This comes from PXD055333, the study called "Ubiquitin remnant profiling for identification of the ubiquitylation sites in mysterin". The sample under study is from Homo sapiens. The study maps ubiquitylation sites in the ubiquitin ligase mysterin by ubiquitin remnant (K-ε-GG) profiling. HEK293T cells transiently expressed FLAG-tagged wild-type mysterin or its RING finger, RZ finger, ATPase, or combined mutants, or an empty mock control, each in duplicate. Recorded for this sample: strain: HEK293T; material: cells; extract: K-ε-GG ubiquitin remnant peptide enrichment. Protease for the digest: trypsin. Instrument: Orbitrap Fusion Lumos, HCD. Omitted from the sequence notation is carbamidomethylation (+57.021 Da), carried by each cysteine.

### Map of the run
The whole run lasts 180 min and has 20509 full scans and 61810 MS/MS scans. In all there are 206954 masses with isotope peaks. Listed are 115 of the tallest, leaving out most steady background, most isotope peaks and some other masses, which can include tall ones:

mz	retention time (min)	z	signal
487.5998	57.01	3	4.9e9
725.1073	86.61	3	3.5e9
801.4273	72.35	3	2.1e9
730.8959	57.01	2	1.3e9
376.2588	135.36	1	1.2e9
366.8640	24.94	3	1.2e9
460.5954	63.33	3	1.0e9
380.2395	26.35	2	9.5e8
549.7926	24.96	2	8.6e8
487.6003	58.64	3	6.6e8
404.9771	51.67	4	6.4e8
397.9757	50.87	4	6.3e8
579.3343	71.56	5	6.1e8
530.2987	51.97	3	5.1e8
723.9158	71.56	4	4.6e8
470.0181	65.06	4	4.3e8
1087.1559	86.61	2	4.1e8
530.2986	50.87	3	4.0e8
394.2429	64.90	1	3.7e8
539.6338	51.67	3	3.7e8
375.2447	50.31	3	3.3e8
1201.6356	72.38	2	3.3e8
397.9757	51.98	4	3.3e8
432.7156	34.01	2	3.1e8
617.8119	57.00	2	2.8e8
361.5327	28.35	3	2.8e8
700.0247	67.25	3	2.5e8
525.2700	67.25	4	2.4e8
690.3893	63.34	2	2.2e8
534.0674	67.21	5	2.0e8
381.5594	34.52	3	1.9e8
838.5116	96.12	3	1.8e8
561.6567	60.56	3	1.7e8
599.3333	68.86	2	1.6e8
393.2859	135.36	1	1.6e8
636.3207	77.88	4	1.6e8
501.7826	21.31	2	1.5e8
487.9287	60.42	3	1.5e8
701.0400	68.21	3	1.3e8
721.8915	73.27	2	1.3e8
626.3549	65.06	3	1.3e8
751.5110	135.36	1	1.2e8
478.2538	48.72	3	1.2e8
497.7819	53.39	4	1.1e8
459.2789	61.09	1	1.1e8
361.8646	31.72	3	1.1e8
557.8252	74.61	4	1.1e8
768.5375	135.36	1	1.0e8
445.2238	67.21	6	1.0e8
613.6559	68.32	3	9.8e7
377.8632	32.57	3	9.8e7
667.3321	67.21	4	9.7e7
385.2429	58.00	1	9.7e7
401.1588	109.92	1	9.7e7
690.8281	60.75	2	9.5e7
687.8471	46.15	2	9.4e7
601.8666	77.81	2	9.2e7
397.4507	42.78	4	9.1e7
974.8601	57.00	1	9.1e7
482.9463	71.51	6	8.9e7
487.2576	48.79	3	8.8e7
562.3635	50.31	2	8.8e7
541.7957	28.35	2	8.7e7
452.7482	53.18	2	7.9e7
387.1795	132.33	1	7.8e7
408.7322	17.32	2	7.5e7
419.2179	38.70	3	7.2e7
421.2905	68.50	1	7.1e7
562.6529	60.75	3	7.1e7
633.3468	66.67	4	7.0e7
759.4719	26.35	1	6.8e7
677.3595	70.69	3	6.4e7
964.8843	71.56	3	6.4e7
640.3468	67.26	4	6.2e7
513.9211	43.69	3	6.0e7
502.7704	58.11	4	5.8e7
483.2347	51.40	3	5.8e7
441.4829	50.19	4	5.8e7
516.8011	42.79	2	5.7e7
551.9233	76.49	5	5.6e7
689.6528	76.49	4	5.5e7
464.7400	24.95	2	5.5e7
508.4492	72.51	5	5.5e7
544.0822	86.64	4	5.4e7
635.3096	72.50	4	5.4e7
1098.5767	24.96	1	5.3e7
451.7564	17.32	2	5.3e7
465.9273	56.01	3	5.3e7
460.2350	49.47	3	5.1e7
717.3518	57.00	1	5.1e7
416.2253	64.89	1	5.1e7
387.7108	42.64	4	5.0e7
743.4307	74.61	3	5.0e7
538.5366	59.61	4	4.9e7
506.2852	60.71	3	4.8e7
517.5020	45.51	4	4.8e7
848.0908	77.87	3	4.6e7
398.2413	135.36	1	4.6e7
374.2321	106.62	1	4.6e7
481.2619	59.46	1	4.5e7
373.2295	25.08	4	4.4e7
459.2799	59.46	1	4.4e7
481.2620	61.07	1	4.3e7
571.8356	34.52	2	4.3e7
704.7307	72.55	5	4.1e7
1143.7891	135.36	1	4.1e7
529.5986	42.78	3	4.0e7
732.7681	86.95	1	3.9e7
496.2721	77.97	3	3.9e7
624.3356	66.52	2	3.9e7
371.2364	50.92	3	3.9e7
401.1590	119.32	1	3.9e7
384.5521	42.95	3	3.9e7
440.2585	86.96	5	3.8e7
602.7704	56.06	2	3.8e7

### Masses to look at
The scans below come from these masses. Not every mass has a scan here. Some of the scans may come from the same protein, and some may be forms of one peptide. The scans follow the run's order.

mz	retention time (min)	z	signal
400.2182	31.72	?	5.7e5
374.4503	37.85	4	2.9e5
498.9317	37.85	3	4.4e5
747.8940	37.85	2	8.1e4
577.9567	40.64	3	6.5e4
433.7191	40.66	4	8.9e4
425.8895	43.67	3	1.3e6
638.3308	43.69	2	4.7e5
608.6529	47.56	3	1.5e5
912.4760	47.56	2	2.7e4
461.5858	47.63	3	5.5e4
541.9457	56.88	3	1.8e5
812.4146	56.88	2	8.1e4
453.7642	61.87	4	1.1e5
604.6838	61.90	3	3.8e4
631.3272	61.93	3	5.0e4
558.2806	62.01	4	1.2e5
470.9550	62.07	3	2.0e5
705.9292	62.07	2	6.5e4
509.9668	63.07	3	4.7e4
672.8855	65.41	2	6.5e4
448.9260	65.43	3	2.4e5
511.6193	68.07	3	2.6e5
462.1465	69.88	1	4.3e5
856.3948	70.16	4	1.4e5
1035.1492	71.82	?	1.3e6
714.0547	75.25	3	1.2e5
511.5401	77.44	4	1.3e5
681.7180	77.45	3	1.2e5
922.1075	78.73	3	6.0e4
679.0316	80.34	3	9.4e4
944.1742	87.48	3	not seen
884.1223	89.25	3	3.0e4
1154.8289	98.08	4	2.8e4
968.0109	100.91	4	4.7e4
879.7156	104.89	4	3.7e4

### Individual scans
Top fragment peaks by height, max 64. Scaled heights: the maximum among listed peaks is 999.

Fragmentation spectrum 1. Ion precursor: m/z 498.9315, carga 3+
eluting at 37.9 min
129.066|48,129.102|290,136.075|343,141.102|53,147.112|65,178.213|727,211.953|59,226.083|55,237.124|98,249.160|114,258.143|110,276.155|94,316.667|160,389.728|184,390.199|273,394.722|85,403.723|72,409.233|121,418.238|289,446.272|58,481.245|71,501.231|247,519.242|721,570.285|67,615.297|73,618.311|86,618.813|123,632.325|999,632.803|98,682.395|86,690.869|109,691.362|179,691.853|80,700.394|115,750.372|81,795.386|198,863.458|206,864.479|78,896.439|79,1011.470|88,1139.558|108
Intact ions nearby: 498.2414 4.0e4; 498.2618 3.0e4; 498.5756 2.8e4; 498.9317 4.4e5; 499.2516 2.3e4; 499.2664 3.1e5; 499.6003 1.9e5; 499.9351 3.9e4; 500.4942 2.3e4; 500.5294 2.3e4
Explained peaks:
147.112  y(1)
276.155  y(2)
390.199  y(3)
519.242  y(4)
632.325  y(5)
316.667  y(5)^2
795.386  y(6)
896.439  y(7)
1011.470  y(8)
1139.558  y(9)
570.285  y(9)^2
691.362  y(10)^2
700.394  b(5)
863.458  b(6)
129.102  y(1)-H2O
258.143  y(2)-H2O
501.231  y(4)-H2O
615.297  y(5)-NH3
682.395  b(5)-H2O
136.075  imm(Y)
Leading candidate: LK(+114.04)KDTYIENEK
Estimated confidence: 98%

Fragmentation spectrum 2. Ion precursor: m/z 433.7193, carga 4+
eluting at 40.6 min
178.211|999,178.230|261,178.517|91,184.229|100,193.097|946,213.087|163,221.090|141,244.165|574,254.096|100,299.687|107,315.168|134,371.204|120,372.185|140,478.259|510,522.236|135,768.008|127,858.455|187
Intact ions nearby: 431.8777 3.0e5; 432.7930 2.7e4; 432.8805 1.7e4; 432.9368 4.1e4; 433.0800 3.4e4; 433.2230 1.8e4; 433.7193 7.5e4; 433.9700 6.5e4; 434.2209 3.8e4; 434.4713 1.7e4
Explained peaks:
244.165  y(2)
858.455  y(7)
478.259  y(8)^2
221.090  b(2)
193.097  a(2)
213.087  int(PD)
372.185  int(EK(+114.04))
Leading candidate: GYEK(+114.04)GQPDEELKPK
Estimated confidence: 90%

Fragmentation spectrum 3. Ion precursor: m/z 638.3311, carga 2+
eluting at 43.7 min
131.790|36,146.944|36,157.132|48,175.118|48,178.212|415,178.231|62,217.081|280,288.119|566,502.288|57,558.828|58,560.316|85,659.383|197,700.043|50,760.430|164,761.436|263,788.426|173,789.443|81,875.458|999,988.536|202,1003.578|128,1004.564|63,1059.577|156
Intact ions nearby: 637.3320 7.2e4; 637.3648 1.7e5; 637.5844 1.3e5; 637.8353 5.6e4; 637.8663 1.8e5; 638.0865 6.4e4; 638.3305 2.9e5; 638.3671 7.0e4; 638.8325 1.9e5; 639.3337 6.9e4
Explained peaks:
175.118  y(1)
659.383  y(4)
788.426  y(5)
875.458  y(6)
988.536  y(7)
1059.577  y(8)
217.081  b(2)
288.119  b(3)
Leading candidate: TDAISEEK(+114.04)LR
Estimated confidence: 99%

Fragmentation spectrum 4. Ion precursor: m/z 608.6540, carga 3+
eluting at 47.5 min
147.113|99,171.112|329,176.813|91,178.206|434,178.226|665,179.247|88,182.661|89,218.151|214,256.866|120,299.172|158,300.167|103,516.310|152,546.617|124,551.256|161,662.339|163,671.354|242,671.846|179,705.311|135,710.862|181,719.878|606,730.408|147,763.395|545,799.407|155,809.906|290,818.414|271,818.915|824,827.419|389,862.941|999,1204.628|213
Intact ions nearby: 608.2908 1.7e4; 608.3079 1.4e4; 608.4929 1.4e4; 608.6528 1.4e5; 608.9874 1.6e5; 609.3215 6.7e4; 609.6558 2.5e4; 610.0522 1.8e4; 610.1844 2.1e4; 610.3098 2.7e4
Explained peaks:
147.113  y(1)
218.151  y(2)
516.310  y(5)
730.408  y(7)
1204.628  y(10)
671.354  y(11)^2
719.878  y(12)^2
763.395  y(13)^2
827.419  y(14)^2
862.941  y(15)^2
171.112  b(2)
299.172  b(3)
662.339  y(11)-H2O^2
710.862  y(12)-H2O^2
818.414  y(14)-H2O^2
818.915  y(14)-NH3^2
Leading candidate: VAQSPHTK(+114.04)MDVANLAK
Estimated confidence: 99%

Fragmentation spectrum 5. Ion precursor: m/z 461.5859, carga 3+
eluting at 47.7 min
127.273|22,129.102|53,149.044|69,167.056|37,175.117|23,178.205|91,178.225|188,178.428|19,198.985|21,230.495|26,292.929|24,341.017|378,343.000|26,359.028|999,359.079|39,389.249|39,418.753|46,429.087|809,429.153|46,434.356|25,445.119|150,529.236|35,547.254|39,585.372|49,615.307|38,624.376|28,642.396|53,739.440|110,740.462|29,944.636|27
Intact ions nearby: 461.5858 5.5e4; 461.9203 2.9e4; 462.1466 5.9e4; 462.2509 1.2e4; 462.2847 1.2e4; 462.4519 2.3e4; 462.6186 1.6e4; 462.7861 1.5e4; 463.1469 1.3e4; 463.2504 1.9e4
Explained peaks:
389.249  y(2)
585.372  y(4)
642.396  y(5)
739.440  y(6)
418.753  y(7)^2
547.254  b(5)
129.102  y(1)-H2O
529.236  b(5)-H2O
Leading candidate: QFVDGPPGPVK(+114.04)K
Estimated confidence: 85%

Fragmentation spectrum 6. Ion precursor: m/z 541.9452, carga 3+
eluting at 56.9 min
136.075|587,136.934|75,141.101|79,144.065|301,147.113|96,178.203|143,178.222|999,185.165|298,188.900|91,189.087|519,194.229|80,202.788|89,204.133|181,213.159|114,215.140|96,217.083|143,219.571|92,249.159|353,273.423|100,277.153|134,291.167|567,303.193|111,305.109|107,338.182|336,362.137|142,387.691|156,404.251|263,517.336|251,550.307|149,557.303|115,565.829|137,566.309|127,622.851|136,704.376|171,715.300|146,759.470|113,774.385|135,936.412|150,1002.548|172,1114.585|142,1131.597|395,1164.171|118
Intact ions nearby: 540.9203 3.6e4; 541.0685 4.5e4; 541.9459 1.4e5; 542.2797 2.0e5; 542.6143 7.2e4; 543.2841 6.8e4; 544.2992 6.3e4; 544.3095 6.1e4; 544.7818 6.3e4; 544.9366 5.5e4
Explained peaks:
147.113  y(1)
204.133  y(2)
291.167  y(3)
404.251  y(4)
517.336  y(5)
759.470  y(6)
1002.548  y(8)
1131.597  y(9)
566.309  y(9)^2
622.851  y(10)^2
704.376  y(11)^2
217.083  b(2)
1114.585  y(9)-NH3
557.303  y(9)-H2O^2
362.137  b(3)-H2O
189.087  a(2)
249.159  int(YI-CO)
277.153  int(YI)
136.075  imm(Y)
Leading candidate: DTYIENEK(+114.04)LISGK
Estimated confidence: 99%

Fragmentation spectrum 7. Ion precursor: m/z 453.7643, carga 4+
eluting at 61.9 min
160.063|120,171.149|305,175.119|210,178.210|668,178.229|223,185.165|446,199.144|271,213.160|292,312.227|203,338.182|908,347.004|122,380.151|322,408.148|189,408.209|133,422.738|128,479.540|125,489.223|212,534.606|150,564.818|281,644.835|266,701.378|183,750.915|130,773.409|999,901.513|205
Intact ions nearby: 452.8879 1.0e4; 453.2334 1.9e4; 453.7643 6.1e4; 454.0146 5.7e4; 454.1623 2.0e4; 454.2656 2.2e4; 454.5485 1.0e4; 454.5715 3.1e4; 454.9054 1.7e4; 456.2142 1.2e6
Explained peaks:
175.119  y(1)
773.409  y(5)
901.513  y(6)
564.818  y(8)^2
644.835  y(9)^2
701.378  y(10)^2
750.915  y(11)^2
213.160  b(2)
312.227  b(3)
185.165  a(2)
171.149  int(VV-CO)
199.144  int(VV)
Leading candidate: LVVVLCNLKPQK(+114.04)MR
Estimated confidence: 99%

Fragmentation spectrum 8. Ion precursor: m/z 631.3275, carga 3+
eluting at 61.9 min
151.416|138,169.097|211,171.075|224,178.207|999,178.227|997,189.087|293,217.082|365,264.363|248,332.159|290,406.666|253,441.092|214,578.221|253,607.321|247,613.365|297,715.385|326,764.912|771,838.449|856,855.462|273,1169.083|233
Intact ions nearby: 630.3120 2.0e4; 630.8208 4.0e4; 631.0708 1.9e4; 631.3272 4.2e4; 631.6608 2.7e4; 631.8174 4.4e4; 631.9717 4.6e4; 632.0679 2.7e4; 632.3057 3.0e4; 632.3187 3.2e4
Explained peaks:
715.385  y(11)^2
764.912  y(12)^2
838.449  y(13)^2
217.082  b(2)
189.087  a(2)
Leading candidate: SEFVILRDEKWGGNK(+114.04)
Estimated confidence: 30%
Alternative assignments: SEFVILRDEK(+114.04)WGGNK (confidence 30%)
The doubt is over which residue is modified.

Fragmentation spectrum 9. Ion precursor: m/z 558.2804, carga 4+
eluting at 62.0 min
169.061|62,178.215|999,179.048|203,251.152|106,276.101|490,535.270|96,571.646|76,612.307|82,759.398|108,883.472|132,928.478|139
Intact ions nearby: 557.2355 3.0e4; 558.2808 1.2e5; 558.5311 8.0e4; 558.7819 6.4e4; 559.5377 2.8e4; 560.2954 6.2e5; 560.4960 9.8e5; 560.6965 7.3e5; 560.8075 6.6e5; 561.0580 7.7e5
Explained peaks:
179.048  y(1)
276.101  y(2)
251.152  b(2)
612.307  b(5)
928.478  b(8)
Leading candidate: LHDFVSKTVIK(+114.04)PESCVPC
Estimated confidence: 45%
Alternative assignments: LHDFVSK(+114.04)TVIKPESCVPC (confidence 45%)
The doubt is over which residue is modified.

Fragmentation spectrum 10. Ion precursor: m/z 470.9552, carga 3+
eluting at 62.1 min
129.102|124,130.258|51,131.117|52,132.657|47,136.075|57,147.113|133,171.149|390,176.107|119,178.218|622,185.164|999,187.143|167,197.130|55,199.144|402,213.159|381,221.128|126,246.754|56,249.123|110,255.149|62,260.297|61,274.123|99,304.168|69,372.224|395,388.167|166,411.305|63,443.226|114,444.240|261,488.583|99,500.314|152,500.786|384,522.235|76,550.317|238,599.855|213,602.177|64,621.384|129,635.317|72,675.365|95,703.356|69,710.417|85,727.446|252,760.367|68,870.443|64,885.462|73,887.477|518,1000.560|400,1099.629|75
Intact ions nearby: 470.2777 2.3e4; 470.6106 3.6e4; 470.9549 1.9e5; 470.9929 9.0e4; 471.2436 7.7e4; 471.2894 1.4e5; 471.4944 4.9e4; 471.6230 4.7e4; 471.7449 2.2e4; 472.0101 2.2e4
Against scan 7, the neutral mass is about 401.18 Da lighter. Recurring here: scan 7's b(2). Shifted by that mass, divided by the ion's charge: that scan's y(5) to 372.224 (y(3) here), y(9)^2 to 444.240 (y(7)^2 here), y(10)^2 to 500.786 (y(8)^2 here), y(11)^2 to 550.317 (y(9)^2 here).
Explained peaks:
147.113  y(1)
372.224  y(3)
500.314  y(4)
727.446  y(6)
887.477  y(7)
444.240  y(7)^2
1000.560  y(8)
500.786  y(8)^2
1099.629  y(9)
550.317  y(9)^2
599.855  y(10)^2
213.159  b(2)
129.102  y(1)-H2O
710.417  y(6)-NH3
870.443  y(7)-NH3
185.164  a(2)
171.149  int(VV-CO)
199.144  int(VV)
274.123  int(LC)
388.167  int(LCN)
Leading candidate: LVVVLCNLKPQK
Estimated confidence: 99%

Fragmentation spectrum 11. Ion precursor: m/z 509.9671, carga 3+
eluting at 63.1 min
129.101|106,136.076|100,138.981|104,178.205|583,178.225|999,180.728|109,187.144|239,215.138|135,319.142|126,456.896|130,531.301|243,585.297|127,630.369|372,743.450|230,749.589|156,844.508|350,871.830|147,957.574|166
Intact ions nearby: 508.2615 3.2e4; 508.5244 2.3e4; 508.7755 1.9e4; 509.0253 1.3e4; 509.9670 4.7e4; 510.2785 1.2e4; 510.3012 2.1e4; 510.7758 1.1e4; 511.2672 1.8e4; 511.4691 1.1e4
Explained peaks:
531.301  y(3)
630.369  y(4)
743.450  y(5)
844.508  y(6)
957.574  y(7)
215.138  b(2)
187.144  a(2)
Leading candidate: ITEQVLTLVNK(+114.04)R
Estimated confidence: 99%

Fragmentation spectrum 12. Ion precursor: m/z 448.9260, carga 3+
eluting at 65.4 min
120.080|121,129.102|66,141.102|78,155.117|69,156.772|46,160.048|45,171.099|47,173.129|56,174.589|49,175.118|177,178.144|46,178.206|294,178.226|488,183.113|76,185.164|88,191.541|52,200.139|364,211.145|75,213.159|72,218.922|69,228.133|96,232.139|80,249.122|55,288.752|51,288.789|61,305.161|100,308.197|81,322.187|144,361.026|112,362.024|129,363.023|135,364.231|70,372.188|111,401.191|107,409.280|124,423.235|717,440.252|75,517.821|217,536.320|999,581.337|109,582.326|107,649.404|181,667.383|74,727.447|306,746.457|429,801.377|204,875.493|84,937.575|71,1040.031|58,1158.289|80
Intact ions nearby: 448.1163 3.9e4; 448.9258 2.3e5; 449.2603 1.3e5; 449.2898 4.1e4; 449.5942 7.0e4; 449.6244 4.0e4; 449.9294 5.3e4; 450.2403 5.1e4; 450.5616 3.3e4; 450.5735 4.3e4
Explained peaks:
175.118  y(1)
322.187  y(2)
423.235  y(3)
536.320  y(4)
649.404  y(5)
746.457  y(6)
875.493  y(7)
228.133  b(2)
305.161  y(2)-NH3
200.139  a(2)
211.145  int(PL)
249.122  int(TF)
372.188  int(K(+114.04)E)
582.326  int(LK(+114.04)EP)
120.080  imm(F)
Leading candidate: NLK(+114.04)EPLLTFR
Estimated confidence: 99%

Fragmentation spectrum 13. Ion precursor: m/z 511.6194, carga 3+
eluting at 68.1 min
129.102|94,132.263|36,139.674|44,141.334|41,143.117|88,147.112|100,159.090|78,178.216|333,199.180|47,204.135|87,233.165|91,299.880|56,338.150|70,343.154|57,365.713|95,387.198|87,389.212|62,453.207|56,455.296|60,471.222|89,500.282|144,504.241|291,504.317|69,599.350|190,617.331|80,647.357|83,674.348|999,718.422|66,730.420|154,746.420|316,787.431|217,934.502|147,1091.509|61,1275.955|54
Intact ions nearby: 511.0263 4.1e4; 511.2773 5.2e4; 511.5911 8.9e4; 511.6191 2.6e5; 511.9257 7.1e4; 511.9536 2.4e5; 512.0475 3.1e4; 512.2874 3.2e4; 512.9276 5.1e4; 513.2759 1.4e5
Explained peaks:
147.112  y(1)
204.135  y(2)
389.212  y(4)
504.241  y(5)
617.331  y(6)
674.348  y(7)
787.431  y(8)
934.502  y(9)
387.198  b(3)
500.282  b(4)
599.350  b(5)
746.420  b(6)
129.102  y(1)-H2O
718.422  a(6)
455.296  int(K(+114.04)LV)
Leading candidate: SGK(+114.04)LVFLGLDNAGK
Estimated confidence: 99%

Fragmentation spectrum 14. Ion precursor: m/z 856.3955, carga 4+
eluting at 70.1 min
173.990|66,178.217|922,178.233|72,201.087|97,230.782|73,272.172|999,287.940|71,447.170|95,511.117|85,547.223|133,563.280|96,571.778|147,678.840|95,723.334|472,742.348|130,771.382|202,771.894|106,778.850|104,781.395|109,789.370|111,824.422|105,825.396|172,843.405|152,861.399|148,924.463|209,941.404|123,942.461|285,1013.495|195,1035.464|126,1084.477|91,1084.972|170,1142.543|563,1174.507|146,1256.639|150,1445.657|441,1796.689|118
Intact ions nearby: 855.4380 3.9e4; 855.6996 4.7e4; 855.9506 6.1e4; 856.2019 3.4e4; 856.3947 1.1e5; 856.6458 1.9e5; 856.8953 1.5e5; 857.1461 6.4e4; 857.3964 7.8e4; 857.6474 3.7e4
Explained peaks:
272.172  y(2)
547.223  y(4)
789.370  y(5)
1035.464  y(7)
1445.657  y(11)
723.334  y(11)^2
861.399  y(13)^2
941.404  y(14)^2
1084.477  y(17)^2
742.348  b(6)
843.405  b(7)
942.461  b(8)
1013.495  b(9)
1142.543  b(10)
571.778  b(10)^2
678.840  b(12)^2
771.382  b(14)^2
778.850  y(12)-H2O^2
825.396  b(7)-H2O
924.463  b(8)-H2O
201.087  int(AE)
1084.972  y(17)^2 iso1
Leading candidate: AYHEQLTVAEITNACFEPANQM(+15.99)VK(+114.04)CDPR
Estimated confidence: 99%

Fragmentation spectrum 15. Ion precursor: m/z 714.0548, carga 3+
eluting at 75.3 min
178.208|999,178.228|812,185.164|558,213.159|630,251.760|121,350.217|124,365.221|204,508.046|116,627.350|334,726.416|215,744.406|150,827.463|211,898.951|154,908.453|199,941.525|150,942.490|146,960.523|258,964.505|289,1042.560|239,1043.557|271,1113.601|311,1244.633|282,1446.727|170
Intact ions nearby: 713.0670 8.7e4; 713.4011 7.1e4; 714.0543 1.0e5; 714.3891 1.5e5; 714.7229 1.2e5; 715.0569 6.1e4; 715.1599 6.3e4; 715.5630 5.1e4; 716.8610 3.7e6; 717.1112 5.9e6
Explained peaks:
365.221  y(3)
627.350  y(5)
726.416  y(6)
827.463  y(7)
941.525  y(8)
1042.560  y(9)
1113.601  y(10)
1244.633  y(11)
964.505  y(16)^2
213.159  b(2)
898.951  y(15)-H2O^2
185.164  a(2)
1043.557  y(9) iso1
Leading candidate: VLIAQEK(+114.04)MATNTVYVFAK
Estimated confidence: 99%

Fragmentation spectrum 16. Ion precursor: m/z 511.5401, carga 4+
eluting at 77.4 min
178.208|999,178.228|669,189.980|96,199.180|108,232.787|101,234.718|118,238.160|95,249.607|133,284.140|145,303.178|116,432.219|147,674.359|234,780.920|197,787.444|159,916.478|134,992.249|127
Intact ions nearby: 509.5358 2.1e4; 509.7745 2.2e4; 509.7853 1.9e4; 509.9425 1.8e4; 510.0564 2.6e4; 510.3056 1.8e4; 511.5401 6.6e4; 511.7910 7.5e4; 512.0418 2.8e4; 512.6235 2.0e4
Explained peaks:
303.178  y(2)
432.219  y(3)
674.359  y(4)
787.444  y(5)
916.478  y(6)
780.920  y(11)^2
Leading candidate: GALLKPWLFTEIK(+114.04)EQR
Estimated confidence: 90%

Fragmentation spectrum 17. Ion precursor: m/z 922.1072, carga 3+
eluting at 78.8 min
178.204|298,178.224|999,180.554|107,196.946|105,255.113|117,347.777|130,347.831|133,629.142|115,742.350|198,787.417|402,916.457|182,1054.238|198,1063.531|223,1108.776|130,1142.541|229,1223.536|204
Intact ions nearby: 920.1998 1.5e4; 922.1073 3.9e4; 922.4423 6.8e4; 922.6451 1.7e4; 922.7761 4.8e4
Relative to scan 14, this peptide measures about 658.25 Da lighter. The peaks in common include that scan's b(6) and b(10). Shifted by that mass: scan 14's y(11) to 787.417 (y(7) here).
Explained peaks:
787.417  y(7)
916.457  y(8)
1063.531  y(9)
1223.536  y(10)
742.350  b(6)
1142.541  b(10)
Leading candidate: AYHEQLTVAEITNACFEPANQMVK
Estimated confidence: 90%

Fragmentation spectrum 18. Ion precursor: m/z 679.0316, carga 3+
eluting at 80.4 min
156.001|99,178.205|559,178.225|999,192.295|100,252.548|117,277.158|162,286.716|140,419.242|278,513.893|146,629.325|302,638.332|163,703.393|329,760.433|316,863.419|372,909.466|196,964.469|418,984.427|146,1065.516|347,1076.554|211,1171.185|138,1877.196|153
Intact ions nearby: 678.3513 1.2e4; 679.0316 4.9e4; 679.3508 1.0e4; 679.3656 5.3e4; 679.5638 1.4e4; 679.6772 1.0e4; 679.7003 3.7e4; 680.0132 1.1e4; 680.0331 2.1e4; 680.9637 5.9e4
Explained peaks:
419.242  y(3)
703.393  y(6)
863.419  y(7)
964.469  y(8)
1065.516  y(9)
638.332  y(11)^2
760.433  b(6)
629.325  y(11)-H2O^2
277.158  int(LY)
Leading candidate: GK(+114.04)LYLAPLTTCGNLPFR
Estimated confidence: 90%

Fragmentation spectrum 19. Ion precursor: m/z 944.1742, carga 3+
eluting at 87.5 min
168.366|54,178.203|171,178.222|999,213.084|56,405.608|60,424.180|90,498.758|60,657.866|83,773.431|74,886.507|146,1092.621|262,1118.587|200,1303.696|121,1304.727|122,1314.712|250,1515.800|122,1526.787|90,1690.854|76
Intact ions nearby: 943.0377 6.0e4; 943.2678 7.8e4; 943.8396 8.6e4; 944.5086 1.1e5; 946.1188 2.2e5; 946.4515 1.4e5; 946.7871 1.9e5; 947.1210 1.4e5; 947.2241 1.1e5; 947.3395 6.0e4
Explained peaks:
773.431  y(5)
886.507  y(6)
1118.587  y(8)
1314.712  y(10)
657.866  y(10)^2
1526.787  y(12)
1092.621  b(11)
1303.696  b(13)
1515.800  b(15)
213.084  int(PD)
424.180  int(PNPD)
Leading candidate: VFGPTIVAHAVPNPDPVTMLQDIK(+114.04)R picked at isotope +1
Estimated confidence: 90%

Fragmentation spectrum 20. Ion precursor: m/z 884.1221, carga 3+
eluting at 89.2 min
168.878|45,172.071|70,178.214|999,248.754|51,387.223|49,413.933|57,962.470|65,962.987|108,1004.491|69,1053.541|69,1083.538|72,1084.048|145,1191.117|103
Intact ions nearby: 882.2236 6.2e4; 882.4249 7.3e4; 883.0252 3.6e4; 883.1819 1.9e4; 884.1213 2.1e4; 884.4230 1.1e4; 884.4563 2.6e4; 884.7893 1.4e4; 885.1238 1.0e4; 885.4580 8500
Explained peaks:
962.470  y(16)^2
1083.538  y(17)^2
172.071  b(2)
1084.048  y(17)^2 iso1
Leading candidate: GNVTLK(+114.04)ELNARPMEVFMCSVLK
Estimated confidence: 55%

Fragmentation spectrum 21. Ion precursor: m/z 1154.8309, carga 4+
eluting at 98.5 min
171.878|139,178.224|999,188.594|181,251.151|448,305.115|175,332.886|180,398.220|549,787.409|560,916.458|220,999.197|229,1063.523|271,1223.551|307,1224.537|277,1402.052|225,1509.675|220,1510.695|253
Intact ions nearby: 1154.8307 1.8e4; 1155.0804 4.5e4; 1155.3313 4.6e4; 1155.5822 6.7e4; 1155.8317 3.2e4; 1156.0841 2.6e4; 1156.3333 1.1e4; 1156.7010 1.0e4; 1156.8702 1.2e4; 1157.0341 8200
Compared with scan 17, this peptide measures about 1851.99 Da heavier. Recurring here: scan 17's y(7), y(8), y(9) and y(10).
Explained peaks:
787.409  y(7)
916.458  y(8)
1063.523  y(9)
1223.551  y(10)
1509.675  y(13)
251.151  b(2)
398.220  b(3)
Leading candidate: IHFPLATYAPVISAEK(+114.04)AYHEQLTVAEITNACFEPANQMVK
Estimated confidence: 60%

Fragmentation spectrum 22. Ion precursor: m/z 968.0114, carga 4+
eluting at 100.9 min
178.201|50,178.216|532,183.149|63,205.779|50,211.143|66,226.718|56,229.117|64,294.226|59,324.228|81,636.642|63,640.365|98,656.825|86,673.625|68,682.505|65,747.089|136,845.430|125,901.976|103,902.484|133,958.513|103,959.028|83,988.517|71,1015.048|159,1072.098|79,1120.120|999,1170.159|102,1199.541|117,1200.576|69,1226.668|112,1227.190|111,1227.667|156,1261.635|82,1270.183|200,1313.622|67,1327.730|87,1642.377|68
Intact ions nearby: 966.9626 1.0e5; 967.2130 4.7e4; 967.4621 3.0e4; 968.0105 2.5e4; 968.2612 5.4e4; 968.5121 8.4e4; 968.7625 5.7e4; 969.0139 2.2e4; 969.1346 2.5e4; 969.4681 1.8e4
Explained peaks:
845.430  y(14)^2
901.976  y(15)^2
958.513  y(16)^2
1015.048  y(17)^2
1120.120  y(19)^2
747.089  y(19)^3
1226.668  y(21)^2
1270.183  y(22)^2
229.117  b(2)
640.365  b(6)
1199.541  b(11)-H2O
1313.622  b(12)-NH3
183.149  int(PI-CO)
211.143  int(PI)
324.228  int(PIL)
902.484  y(15)^2 iso1
Leading candidate: VELNALMTDETISNVPILILGNK(+114.04)IDRTDAISEEK
Estimated confidence: 75%
Alternative assignments: VELNALMTDETISNVPILILGNKIDRTDAISEEK(+114.04) (confidence 15%)
The doubt is over which residue is modified.

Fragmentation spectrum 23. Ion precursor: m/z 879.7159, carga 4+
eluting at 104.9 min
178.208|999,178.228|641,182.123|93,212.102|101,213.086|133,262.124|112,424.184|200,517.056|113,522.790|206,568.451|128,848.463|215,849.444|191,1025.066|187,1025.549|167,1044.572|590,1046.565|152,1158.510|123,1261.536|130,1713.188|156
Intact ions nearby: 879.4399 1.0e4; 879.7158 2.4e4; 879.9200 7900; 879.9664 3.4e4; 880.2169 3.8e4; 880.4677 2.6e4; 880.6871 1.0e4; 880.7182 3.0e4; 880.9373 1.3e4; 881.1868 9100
Explained peaks:
848.463  y(7)
1044.572  y(9)
522.790  y(9)^2
1025.066  b(19)^2
424.184  int(PNPD)
Leading candidate: MDVANLAK(+114.04)VFGPTIVAHAVPNPDPVTMLQDIK
Estimated confidence: 60%

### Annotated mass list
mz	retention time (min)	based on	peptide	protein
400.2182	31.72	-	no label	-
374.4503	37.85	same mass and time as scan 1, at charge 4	LK(+114.04)KDTYIENEK	RPN1
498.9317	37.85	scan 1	LK(+114.04)KDTYIENEK	RPN1
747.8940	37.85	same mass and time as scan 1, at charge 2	LK(+114.04)KDTYIENEK	RPN1
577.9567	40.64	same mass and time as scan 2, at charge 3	GYEK(+114.04)GQPDEELKPK	YARS1
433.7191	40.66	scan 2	GYEK(+114.04)GQPDEELKPK	YARS1
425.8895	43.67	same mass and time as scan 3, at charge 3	TDAISEEK(+114.04)LR	SAR1A
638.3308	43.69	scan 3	TDAISEEK(+114.04)LR	SAR1A
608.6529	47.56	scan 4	VAQSPHTK(+114.04)MDVANLAK	RACGAP1
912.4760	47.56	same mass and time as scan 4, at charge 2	VAQSPHTK(+114.04)MDVANLAK	RACGAP1
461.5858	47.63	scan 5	QFVDGPPGPVK(+114.04)K	RACGAP1
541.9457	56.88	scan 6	DTYIENEK(+114.04)LISGK	RPN1
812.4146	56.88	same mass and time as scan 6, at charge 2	DTYIENEK(+114.04)LISGK	RPN1
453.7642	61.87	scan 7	LVVVLCNLKPQK(+114.04)MR	YARS1
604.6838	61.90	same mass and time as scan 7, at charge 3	LVVVLCNLKPQK(+114.04)MR	YARS1
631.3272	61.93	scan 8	SEFVILRDEKWGGNK(+114.04) (only a guess)	YARS1, if the peptide is right
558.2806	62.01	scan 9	LHDFVSKTVIK(+114.04)PESCVPC (site uncertain)	RACGAP1
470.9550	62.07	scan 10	LVVVLCNLKPQK	YARS1
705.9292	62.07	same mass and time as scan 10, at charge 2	LVVVLCNLKPQK	YARS1
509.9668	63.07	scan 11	ITEQVLTLVNK(+114.04)R	RPN1
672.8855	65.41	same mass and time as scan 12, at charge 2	NLK(+114.04)EPLLTFR	RACGAP1
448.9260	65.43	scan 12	NLK(+114.04)EPLLTFR	RACGAP1
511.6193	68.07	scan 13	SGK(+114.04)LVFLGLDNAGK	SAR1A
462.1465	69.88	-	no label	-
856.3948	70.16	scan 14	AYHEQLTVAEITNACFEPANQM(+15.99)VK(+114.04)CDPR	TUBA1C
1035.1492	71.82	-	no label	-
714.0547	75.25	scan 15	VLIAQEK(+114.04)MATNTVYVFAK	POLR2B
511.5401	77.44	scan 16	GALLKPWLFTEIK(+114.04)EQR	DUS3L
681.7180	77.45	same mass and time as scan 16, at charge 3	GALLKPWLFTEIK(+114.04)EQR	DUS3L
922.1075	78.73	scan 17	AYHEQLTVAEITNACFEPANQMVK	TUBA1C
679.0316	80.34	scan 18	GK(+114.04)LYLAPLTTCGNLPFR	DUS3L
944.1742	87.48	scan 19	VFGPTIVAHAVPNPDPVTMLQDIK(+114.04)R picked at isotope +1	RACGAP1
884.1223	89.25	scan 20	GNVTLK(+114.04)ELNARPMEVFMCSVLK (uncertain)	SAR1A, if the peptide is right
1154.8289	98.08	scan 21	IHFPLATYAPVISAEK(+114.04)AYHEQLTVAEITNACFEPANQMVK (uncertain)	TUBA1C, if the peptide is right
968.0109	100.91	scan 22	VELNALMTDETISNVPILILGNK(+114.04)IDRTDAISEEK (site uncertain)	SAR1A
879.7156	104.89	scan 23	MDVANLAK(+114.04)VFGPTIVAHAVPNPDPVTMLQDIK (uncertain)	RACGAP1, if the peptide is right

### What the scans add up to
- Scans 1, 6 and 11: 3 peptides of Dolichyl-diphosphooligosaccharide--protein glycosyltransferase subunit 1 (RPN1, P04843). These scans cover residues 478-489 and 577-592 of its 607 residues.
- Scans 2, 7 and 10: 3 peptides of Tyrosine--tRNA ligase, cytoplasmic (YARS1, P54577). These scans cover residues 419-432 and 471-484 of its 528 residues. Scan 8 may belong here too.
- Scans 3, 13 and 22: 3 peptides of Small COPII coat GTPase SAR1A (SAR1A, Q9NR31). These scans cover residues 25-38 and 113-148 of its 198 residues. Scan 20 may belong here too.
- Scans 4, 5, 9, 12 and 19: 5 peptides of Rac GTPase-activating protein 1 (RACGAP1, Q9H0H5). These scans cover residues 189-200, 286-303, 428-437 and 483-523 of its 632 residues. Scan 23 may belong here too.
- Scans 14 and 17: 2 peptides of Tubulin alpha-1C chain (TUBA1C, Q9BQE3). These scans cover residues 281-308 of its 449 residues. Scan 21 may belong here too.
- Scans 16 and 18: 2 peptides of tRNA-dihydrouridine(47) synthase [NAD(P)(+)]-like (DUS3L, Q96G46). These scans cover residues 305-321 and 522-537 of its 650 residues.